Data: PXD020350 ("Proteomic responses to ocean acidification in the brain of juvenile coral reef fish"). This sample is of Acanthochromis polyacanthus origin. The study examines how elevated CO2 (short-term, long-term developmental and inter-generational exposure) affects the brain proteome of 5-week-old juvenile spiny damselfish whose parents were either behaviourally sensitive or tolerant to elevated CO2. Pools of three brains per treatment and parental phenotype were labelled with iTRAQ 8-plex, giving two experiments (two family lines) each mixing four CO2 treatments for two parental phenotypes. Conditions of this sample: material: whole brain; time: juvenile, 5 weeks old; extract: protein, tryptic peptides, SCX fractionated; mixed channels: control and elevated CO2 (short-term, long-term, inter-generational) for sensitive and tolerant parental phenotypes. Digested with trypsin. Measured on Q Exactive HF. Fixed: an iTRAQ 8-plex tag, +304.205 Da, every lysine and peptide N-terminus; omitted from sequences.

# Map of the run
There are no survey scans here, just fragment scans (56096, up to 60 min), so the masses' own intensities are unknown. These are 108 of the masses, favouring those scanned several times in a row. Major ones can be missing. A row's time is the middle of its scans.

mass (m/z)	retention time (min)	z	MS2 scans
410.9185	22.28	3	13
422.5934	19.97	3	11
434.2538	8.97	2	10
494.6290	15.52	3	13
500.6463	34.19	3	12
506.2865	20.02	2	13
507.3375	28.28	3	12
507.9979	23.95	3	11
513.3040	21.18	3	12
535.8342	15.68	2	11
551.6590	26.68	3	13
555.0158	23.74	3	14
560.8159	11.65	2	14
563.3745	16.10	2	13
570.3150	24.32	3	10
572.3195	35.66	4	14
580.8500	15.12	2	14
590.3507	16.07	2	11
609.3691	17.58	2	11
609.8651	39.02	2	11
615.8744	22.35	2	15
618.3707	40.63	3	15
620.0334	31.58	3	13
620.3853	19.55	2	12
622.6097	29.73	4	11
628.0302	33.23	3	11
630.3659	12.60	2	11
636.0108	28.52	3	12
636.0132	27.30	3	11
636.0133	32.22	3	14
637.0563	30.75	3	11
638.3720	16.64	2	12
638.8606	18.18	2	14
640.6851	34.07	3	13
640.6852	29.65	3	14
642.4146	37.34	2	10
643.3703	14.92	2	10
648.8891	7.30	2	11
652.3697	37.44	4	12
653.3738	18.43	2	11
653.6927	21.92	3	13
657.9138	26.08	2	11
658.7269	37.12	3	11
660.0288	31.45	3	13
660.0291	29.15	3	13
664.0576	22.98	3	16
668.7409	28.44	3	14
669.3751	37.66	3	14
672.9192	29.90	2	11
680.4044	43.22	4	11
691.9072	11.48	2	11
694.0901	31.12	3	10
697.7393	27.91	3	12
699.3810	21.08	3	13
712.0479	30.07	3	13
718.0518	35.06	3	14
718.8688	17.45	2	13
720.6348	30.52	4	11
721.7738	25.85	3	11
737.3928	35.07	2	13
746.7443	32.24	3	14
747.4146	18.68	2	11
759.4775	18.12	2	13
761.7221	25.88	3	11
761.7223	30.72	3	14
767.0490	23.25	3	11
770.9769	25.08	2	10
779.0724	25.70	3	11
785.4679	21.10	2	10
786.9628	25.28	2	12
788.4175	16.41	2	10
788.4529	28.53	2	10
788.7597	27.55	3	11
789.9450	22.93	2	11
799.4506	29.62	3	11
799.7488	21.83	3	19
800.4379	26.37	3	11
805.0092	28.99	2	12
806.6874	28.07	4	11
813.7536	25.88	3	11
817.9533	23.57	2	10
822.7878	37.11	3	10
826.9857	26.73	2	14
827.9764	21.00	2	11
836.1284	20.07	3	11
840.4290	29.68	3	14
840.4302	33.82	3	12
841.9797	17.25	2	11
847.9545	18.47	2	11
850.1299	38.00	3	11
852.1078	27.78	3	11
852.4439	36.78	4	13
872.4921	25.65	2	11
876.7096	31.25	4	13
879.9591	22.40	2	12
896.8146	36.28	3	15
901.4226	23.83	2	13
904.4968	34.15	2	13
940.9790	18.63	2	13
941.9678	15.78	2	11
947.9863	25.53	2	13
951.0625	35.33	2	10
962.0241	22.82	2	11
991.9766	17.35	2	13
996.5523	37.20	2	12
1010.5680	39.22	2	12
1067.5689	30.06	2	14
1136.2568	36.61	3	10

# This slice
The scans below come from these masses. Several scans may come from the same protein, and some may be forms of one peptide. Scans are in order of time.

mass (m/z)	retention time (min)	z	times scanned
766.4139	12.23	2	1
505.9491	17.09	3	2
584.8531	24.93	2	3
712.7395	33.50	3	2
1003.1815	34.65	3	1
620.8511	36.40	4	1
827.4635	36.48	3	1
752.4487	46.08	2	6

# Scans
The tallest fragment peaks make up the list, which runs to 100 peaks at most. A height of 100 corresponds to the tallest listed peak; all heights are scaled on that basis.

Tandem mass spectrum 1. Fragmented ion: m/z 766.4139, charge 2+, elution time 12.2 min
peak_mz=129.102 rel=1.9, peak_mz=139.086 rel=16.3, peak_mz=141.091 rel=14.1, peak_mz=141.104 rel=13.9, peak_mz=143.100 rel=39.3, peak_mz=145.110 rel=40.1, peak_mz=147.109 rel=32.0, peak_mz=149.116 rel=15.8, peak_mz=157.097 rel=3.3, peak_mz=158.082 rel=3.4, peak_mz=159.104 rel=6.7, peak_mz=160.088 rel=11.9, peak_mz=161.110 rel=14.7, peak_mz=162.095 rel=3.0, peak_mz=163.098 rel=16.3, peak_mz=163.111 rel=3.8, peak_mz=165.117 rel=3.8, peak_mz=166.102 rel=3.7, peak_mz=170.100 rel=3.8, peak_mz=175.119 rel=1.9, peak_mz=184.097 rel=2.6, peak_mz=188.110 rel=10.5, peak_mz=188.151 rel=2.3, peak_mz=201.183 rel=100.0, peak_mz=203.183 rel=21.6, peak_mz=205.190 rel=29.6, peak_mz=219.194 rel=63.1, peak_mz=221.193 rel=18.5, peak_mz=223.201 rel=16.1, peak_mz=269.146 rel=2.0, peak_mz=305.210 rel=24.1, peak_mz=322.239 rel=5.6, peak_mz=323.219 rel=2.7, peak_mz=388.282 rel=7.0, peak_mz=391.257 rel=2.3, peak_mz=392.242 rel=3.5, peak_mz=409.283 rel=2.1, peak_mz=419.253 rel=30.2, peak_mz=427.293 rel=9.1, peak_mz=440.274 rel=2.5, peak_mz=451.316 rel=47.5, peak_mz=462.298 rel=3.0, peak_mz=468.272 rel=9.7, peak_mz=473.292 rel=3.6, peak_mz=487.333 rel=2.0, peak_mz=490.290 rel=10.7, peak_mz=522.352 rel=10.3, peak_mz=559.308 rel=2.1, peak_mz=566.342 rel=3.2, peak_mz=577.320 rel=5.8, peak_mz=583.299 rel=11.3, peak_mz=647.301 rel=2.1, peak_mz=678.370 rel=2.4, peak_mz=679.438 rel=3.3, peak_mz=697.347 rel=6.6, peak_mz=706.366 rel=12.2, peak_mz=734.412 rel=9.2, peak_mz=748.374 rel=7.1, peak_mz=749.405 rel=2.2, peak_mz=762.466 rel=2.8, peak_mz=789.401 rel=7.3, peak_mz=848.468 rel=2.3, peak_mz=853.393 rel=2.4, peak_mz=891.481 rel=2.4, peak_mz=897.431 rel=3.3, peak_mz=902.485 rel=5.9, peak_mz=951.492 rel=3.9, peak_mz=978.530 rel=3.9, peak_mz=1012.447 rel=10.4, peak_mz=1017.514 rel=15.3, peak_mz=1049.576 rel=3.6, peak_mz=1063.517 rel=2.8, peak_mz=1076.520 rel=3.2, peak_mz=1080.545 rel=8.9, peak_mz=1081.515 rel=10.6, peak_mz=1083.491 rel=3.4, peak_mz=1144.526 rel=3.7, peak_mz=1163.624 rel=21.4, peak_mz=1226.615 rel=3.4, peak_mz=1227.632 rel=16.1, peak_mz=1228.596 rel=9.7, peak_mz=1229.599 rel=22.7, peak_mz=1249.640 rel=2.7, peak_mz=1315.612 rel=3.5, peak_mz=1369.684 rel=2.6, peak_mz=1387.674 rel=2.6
Likeliest peptide: NASEM(+15.99)IDK (prob. 0.90)
Fragment ions:
y1	451.316
y2	566.342
b1	419.253
b2	490.290
b3	577.320
b4	706.366
b5	853.393
b7	1081.515
y4-CH4SO	762.466
y6-CH4SO	978.530
y7-CH4SO	1049.576
b3-H2O	559.308
b5-CH4SO	789.401
b6-CH4SO	902.485
b7-CH4SO	1017.514
a1	391.257
a2	462.298
a4	678.370
prec-CH4SO²⁺	734.412
whole tag	305.210

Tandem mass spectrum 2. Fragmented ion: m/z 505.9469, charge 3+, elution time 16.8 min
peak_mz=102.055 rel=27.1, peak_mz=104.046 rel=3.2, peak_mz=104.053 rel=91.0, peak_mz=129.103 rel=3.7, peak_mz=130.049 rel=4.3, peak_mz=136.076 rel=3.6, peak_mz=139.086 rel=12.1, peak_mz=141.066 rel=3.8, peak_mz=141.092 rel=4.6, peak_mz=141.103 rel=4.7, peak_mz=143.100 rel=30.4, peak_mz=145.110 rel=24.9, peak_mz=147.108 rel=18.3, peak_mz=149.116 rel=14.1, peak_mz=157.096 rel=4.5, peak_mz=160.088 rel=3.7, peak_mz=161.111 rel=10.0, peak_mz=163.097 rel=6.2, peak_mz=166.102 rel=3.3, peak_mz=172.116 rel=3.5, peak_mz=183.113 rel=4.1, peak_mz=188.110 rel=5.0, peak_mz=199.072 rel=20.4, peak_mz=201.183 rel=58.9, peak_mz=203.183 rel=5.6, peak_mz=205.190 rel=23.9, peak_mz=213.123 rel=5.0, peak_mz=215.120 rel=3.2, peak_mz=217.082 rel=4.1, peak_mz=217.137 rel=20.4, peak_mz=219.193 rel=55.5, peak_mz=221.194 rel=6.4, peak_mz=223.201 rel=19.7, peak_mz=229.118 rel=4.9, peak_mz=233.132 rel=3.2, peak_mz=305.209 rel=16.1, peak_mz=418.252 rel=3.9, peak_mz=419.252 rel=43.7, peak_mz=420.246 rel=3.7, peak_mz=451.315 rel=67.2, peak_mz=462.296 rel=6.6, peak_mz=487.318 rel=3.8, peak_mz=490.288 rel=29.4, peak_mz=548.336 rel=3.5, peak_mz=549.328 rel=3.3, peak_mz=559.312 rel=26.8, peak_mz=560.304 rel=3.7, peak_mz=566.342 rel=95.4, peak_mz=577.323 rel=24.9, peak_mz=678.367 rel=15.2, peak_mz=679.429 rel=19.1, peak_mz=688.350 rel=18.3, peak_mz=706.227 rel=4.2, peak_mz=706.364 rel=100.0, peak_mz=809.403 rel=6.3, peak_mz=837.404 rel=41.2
Against scan 1, the neutral mass is about 15.99 Da lighter. Recurring here: scan 1's b1, b2, b3, b4, y1 and y2. Shifted by that mass: scan 1's b5 to 837.404.
Likeliest peptide: NASEMIDK (prob. 0.99)
Fragment ions:
y1	451.315
y2	566.342
y3	679.429
b1	419.252
b2	490.288
b3	577.323
b4	706.364
b5	837.404
y2-H2O	548.336
b3-H2O	559.312
b3-NH3	560.304
b4-H2O	688.350
a2	462.296
a3	549.328
a4	678.367
int SE-H2O	199.072
int SE	217.082
int ID	229.118
E immonium	102.055
M immonium	104.053
whole tag	305.209

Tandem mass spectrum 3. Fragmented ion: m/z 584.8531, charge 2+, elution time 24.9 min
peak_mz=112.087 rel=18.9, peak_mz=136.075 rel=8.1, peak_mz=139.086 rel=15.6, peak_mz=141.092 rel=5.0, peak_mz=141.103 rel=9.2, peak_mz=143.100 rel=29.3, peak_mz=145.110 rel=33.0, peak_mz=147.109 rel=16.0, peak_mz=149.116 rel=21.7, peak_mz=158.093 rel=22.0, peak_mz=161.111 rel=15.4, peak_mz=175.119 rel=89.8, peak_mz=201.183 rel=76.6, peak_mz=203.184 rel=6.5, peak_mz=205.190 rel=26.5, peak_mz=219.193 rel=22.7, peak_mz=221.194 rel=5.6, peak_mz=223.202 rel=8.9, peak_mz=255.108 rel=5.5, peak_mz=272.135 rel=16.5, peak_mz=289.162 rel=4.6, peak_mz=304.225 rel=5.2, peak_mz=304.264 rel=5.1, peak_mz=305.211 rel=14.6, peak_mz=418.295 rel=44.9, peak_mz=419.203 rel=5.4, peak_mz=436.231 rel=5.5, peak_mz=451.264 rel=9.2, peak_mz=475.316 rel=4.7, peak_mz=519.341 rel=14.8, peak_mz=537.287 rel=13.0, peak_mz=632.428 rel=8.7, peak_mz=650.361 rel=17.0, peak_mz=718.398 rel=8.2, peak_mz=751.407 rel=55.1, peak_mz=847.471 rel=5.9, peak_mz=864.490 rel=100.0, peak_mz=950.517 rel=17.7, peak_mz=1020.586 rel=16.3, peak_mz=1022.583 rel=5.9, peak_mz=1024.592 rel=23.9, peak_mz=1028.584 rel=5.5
Likeliest peptide: LTLTFNR (prob. 0.99)
Fragment ions:
y1	175.119
y2	289.162
y3	436.231
y5	650.361
y6	751.407
b1	418.295
b2	519.341
b3	632.428
y1-NH3	158.093
y2-NH3	272.135
y3-NH3	419.203
R-NH3 immonium	112.087
whole tag	305.211

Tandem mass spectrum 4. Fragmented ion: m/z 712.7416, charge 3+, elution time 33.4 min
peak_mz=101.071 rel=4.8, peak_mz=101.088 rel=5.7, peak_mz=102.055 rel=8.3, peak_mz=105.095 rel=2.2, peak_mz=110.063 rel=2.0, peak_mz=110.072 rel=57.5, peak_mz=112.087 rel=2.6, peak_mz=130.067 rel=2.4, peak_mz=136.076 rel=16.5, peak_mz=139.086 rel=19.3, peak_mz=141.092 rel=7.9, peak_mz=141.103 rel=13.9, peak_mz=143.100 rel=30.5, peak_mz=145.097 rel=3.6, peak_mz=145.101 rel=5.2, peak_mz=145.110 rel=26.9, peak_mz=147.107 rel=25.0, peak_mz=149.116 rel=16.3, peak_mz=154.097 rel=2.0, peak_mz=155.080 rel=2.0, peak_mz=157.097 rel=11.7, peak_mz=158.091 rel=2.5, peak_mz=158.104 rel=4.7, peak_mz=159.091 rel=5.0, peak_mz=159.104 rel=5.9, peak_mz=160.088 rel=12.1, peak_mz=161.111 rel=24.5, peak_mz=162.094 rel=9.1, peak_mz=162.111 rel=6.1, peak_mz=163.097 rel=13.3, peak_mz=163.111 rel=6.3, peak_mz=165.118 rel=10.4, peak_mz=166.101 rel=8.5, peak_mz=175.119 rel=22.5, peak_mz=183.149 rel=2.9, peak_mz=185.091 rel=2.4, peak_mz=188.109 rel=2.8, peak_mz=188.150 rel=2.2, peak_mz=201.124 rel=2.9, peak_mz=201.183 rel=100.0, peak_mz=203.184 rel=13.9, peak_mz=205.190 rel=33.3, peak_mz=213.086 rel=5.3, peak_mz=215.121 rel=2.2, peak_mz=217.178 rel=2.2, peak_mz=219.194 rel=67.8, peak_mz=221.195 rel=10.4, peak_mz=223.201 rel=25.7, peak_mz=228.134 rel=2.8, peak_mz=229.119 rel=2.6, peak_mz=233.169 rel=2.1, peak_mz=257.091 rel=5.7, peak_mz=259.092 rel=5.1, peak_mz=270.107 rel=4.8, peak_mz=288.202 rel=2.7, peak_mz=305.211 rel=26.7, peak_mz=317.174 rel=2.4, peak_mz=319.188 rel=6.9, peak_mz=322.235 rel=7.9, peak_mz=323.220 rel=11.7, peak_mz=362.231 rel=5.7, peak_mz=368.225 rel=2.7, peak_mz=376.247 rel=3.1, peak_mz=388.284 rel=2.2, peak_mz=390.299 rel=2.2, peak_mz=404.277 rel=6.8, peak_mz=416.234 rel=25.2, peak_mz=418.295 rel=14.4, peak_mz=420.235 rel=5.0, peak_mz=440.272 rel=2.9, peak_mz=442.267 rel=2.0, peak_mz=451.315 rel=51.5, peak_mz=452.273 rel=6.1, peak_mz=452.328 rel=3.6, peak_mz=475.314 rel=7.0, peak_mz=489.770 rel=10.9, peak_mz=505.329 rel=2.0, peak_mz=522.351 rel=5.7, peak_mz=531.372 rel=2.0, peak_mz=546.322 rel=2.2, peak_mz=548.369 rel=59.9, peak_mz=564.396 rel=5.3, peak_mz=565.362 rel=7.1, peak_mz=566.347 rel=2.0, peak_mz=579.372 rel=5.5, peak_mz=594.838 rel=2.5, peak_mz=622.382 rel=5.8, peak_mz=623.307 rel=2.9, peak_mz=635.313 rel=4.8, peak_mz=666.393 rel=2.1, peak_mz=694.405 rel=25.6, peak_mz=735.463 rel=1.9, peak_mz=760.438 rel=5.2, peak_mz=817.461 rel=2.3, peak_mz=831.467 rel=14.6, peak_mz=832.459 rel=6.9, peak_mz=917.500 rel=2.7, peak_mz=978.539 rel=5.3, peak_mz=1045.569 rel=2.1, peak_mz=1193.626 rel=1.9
Likeliest peptide: FLEHFILN(+0.98)GPDPK (prob. 0.50); or FLEHFILNGPDPK isolated at M+1 (prob. 0.40)
Fragment ions for the leading candidate:
y1	451.315
y2	548.369
y4	760.438
y5	817.461
y7	1045.569
b1	452.273
b2	565.362
b3	694.405
b4	831.467
b4²⁺	416.234
b5	978.539
b5²⁺	489.770
b6²⁺	546.322
int N(+0.98)GP	270.107
E immonium	102.055
H immonium	110.072
whole tag	305.211

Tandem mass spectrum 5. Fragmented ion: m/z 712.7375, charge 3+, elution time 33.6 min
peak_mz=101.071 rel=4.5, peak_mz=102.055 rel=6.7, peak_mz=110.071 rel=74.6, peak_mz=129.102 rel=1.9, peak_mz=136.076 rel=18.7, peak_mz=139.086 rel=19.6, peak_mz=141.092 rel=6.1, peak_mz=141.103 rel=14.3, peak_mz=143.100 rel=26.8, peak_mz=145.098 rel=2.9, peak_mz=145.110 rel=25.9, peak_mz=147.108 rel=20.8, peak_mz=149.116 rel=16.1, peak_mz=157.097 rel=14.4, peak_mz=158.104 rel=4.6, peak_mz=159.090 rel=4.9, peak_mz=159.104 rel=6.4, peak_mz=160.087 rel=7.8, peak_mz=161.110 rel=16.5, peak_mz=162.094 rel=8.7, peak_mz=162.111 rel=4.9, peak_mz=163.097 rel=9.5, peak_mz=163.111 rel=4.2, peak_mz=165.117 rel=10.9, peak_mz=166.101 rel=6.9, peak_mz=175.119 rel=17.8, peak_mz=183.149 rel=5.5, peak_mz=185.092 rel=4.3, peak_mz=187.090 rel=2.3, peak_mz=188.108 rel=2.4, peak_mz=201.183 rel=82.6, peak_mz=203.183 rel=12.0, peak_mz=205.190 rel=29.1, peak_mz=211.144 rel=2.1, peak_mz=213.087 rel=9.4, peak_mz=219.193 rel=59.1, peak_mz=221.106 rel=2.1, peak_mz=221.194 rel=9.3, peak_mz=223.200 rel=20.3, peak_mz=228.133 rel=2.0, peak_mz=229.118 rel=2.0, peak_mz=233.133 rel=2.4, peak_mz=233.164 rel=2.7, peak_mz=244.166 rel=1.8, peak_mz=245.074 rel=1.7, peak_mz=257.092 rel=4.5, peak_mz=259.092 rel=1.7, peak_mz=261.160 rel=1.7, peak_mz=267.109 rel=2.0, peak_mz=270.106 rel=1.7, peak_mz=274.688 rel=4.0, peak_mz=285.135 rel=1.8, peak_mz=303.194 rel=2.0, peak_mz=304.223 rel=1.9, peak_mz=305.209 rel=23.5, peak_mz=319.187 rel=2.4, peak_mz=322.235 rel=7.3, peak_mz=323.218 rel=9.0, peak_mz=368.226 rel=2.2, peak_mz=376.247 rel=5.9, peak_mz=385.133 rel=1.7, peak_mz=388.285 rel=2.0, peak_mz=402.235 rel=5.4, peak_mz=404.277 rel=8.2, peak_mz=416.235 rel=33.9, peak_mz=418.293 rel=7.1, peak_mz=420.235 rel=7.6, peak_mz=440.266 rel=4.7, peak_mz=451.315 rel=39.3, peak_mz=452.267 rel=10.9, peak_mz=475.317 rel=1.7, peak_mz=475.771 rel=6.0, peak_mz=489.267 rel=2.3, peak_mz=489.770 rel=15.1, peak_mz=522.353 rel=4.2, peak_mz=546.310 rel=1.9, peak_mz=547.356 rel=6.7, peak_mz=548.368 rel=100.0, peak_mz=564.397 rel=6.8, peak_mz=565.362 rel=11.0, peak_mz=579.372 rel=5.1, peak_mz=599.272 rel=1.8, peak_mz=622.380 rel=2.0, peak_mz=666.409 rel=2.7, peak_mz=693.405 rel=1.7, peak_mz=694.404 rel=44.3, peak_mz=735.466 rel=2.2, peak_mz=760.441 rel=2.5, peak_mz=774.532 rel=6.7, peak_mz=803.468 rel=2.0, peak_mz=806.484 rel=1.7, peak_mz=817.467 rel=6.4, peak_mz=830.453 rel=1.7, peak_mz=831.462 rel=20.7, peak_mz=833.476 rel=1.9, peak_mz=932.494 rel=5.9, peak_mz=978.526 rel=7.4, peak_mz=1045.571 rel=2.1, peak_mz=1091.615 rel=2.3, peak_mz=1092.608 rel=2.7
Likeliest peptide: FLEHFILN(+0.98)GPDPK (prob. 0.90)
Fragment ions:
y1	451.315
y2	548.368
y2²⁺	274.688
y4	760.441
y5	817.467
y6	932.494
y7	1045.571
b2	565.362
b3	694.404
b4	831.462
b4²⁺	416.235
b5	978.526
b5²⁺	489.770
b6	1091.615
b6²⁺	546.310
b2-H2O	547.356
a3	666.409
a4	803.468
int N(+0.98)GP	270.106
int N(+0.98)GPD	385.133
int FILN(+0.98)	489.267
E immonium	102.055
H immonium	110.071
whole tag	305.209

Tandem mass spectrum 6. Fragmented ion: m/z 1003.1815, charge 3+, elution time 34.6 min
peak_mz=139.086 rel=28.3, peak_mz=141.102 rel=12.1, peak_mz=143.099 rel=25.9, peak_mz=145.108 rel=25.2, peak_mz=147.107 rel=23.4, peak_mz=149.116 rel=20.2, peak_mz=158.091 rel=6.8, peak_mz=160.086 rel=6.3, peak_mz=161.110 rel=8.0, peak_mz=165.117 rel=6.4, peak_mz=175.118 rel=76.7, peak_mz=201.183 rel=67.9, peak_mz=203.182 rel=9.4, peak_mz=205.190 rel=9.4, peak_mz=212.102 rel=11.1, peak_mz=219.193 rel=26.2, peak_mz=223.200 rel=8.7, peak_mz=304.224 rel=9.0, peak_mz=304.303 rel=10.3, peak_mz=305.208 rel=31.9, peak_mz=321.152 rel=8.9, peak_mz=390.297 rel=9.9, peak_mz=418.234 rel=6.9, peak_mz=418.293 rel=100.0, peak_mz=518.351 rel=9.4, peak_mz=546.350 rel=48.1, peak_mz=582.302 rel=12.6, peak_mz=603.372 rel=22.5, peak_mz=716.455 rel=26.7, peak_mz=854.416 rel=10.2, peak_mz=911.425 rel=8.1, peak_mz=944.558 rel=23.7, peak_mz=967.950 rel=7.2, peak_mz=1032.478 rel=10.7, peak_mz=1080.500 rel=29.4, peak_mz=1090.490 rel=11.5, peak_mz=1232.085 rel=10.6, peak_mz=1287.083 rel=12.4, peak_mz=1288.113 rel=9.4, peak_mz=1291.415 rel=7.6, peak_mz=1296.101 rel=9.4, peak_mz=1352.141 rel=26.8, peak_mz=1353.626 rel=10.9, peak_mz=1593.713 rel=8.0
Likeliest peptide: LQGILDENPNPEFRPESANPFYR (prob. 0.90)
Fragment ions:
y1	175.118
y4	582.302
y7	854.416
y9	1080.500
y16²⁺	967.950
y17²⁺	1032.478
b1	418.293
b2	546.350
b3	603.372
b4	716.455
b6	944.558
y1-NH3	158.091
y2-NH3	321.152
y22-NH3²⁺	1287.083
a1	390.297
a2	518.351
int NP	212.102
whole tag	305.208

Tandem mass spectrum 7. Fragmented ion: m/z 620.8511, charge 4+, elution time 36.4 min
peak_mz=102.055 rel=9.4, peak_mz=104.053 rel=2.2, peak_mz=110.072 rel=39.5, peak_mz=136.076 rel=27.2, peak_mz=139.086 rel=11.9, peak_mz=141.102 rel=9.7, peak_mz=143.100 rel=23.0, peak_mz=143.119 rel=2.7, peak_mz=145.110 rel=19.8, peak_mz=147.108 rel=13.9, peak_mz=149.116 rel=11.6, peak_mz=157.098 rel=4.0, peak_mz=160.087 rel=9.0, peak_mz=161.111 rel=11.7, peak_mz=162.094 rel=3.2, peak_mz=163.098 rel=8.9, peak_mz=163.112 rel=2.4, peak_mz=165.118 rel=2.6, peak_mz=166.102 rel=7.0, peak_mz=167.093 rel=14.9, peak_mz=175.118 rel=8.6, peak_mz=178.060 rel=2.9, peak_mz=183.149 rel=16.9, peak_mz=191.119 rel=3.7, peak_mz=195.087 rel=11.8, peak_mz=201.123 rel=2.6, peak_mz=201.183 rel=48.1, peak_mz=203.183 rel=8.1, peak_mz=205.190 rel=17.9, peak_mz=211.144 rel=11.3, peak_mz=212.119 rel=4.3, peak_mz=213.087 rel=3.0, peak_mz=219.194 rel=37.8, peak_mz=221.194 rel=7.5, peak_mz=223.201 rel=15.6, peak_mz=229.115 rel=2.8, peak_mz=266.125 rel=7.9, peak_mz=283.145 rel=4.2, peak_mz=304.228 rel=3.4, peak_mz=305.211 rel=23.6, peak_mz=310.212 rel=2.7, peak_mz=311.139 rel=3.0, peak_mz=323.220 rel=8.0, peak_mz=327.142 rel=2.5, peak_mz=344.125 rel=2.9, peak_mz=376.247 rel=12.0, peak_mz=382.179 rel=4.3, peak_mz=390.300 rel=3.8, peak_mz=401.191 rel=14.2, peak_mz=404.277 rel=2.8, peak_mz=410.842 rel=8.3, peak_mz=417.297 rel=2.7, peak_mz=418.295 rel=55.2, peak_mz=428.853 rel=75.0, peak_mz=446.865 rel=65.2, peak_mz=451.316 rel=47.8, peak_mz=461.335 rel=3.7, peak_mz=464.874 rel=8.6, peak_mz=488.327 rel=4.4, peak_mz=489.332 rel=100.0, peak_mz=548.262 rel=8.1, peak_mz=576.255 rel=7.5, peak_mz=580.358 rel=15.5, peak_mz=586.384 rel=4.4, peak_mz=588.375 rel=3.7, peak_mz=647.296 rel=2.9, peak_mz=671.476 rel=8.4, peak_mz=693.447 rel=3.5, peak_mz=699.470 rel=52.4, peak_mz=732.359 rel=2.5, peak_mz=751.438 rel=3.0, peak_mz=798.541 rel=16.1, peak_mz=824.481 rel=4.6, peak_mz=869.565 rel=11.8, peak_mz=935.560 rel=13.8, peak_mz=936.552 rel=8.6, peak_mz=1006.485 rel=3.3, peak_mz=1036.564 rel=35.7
Likeliest peptide: LAPIVAFYAGHPDMLEK (prob. 0.99)
Fragment ions:
y1	451.316
y2	580.358
y3	693.447
y4	824.481
y6	1036.564
b1	418.295
b2	489.332
b3	586.384
b4	699.470
b5	798.541
b6	869.565
a1	390.300
a2	461.335
a4	671.476
int AGH	266.125
int PIV	310.212
int PDM	344.125
E immonium	102.055
M immonium	104.053
H immonium	110.072
Y immonium	136.076
whole tag	305.211

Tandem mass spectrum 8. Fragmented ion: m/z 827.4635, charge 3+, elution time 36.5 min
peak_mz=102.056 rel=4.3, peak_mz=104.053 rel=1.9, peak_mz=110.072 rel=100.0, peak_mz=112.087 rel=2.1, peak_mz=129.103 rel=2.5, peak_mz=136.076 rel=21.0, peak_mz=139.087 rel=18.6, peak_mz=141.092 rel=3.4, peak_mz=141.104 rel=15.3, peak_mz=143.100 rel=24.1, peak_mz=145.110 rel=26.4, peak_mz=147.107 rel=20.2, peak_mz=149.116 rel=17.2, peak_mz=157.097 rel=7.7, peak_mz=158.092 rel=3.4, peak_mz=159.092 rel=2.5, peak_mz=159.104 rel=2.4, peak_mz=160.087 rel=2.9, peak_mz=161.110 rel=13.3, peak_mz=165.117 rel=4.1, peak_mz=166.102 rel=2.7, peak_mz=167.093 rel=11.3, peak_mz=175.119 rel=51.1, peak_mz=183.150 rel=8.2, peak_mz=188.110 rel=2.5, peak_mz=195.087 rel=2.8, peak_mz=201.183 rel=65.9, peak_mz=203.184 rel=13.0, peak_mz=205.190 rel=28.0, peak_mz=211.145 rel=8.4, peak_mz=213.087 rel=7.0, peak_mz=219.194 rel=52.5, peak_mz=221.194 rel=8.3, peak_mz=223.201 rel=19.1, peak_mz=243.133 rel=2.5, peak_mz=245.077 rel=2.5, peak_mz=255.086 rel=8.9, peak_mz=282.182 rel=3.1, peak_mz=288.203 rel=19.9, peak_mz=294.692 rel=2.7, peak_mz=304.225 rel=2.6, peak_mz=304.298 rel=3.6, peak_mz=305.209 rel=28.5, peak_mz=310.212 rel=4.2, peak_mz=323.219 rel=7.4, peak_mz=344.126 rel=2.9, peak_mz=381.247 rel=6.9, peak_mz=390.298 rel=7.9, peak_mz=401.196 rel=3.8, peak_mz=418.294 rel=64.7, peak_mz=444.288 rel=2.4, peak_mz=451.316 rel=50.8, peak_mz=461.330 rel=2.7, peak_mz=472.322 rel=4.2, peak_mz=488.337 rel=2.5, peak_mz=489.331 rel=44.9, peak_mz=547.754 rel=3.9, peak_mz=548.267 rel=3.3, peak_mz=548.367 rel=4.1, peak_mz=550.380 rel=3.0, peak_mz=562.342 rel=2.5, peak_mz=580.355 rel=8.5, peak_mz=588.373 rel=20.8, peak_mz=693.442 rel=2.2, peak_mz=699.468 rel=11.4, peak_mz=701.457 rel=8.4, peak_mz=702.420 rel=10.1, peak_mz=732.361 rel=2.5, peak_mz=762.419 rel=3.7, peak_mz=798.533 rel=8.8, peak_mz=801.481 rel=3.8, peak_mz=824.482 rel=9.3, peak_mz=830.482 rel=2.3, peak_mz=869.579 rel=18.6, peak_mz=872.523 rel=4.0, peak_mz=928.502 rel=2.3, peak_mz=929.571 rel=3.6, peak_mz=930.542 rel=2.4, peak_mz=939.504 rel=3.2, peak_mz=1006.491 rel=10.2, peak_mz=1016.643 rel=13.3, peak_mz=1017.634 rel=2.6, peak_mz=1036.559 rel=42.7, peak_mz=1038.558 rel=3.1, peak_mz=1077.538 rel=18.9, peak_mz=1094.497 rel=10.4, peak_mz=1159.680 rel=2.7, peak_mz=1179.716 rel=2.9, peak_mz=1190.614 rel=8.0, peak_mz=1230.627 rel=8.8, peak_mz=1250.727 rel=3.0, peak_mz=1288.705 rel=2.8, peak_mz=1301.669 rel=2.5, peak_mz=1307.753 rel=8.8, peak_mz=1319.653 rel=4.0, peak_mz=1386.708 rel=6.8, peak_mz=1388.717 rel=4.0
Same neutral mass as scan 7, in a different charge state and at about the same time. The peaks in common include that scan's b4, b5, b6, y1, y2, y3, y4 and y6.
Likeliest peptide: LAPIVAFYAGHPDMLEK (prob. 0.99)
Fragment ions:
y1	451.316
y2	580.355
y3	693.442
y4	824.482
y5	939.504
y6	1036.559
y8	1230.627
y9	1301.669
b1	418.294
b2	489.331
b4	699.468
b5	798.533
b6	869.579
b7	1016.643
b8	1179.716
b9	1250.727
b10	1307.753
y2-H2O	562.342
b12-H2O²⁺	762.419
a1	390.298
a2	461.330
int API	282.182
int PIV	310.212
int PDM	344.126
int APIV	381.247
E immonium	102.056
M immonium	104.053
H immonium	110.072
Y immonium	136.076
whole tag	305.209

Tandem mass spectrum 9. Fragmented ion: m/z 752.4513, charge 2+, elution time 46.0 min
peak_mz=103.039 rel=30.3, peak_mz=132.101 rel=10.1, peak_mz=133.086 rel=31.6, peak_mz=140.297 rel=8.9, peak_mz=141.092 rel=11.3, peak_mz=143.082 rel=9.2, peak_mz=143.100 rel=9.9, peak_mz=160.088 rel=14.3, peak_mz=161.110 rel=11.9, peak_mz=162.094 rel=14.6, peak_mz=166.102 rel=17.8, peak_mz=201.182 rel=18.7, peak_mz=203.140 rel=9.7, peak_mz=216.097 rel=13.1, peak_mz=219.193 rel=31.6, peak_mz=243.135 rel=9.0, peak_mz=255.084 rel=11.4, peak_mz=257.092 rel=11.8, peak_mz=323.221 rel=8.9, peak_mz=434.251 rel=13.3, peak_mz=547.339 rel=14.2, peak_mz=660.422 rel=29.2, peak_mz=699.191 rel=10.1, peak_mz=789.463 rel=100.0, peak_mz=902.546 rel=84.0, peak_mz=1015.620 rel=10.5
Likeliest peptide: ELIEIISGAAAL (prob. 0.99)
Fragment ions:
y1	132.101
y2	203.140
b1	434.251
b2	547.339
b3	660.422
b4	789.463
b5	902.546
b6	1015.620
int AA	143.082
int SGA	216.097
int IE	243.135

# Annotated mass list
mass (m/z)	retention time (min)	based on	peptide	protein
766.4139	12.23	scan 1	NASEM(+15.99)IDK	ATP synthase subunit gamma (A0A3Q1FEA9)
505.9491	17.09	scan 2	NASEMIDK	ATP synthase subunit gamma (A0A3Q1FEA9)
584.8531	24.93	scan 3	LTLTFNR	ATP synthase subunit gamma (A0A3Q1FEA9)
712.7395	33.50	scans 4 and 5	FLEHFILN(+0.98)GPDPK	Selenoprotein J (A0A3Q1G3U5)
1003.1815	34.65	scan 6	LQGILDENPNPEFRPESANPFYR	Selenoprotein J (A0A3Q1G3U5)
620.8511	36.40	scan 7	LAPIVAFYAGHPDMLEK	Selenoprotein J (A0A3Q1G3U5)
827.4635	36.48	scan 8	LAPIVAFYAGHPDMLEK	Selenoprotein J (A0A3Q1G3U5)
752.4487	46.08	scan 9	ELIEIISGAAAL	ATP synthase subunit gamma (A0A3Q1FEA9)

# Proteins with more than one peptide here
- Scans 1, 2, 3 and 9: 3 peptides of ATP synthase subunit gamma (A0A3Q1FEA9). These scans cover residues 259-273 and 282-293 of its 293 residues.
- Scans 4, 5, 6, 7 and 8: 3 peptides of Selenoprotein J (A0A3Q1G3U5). These scans cover residues 35-57, 159-175 and 199-211 of its 318 residues.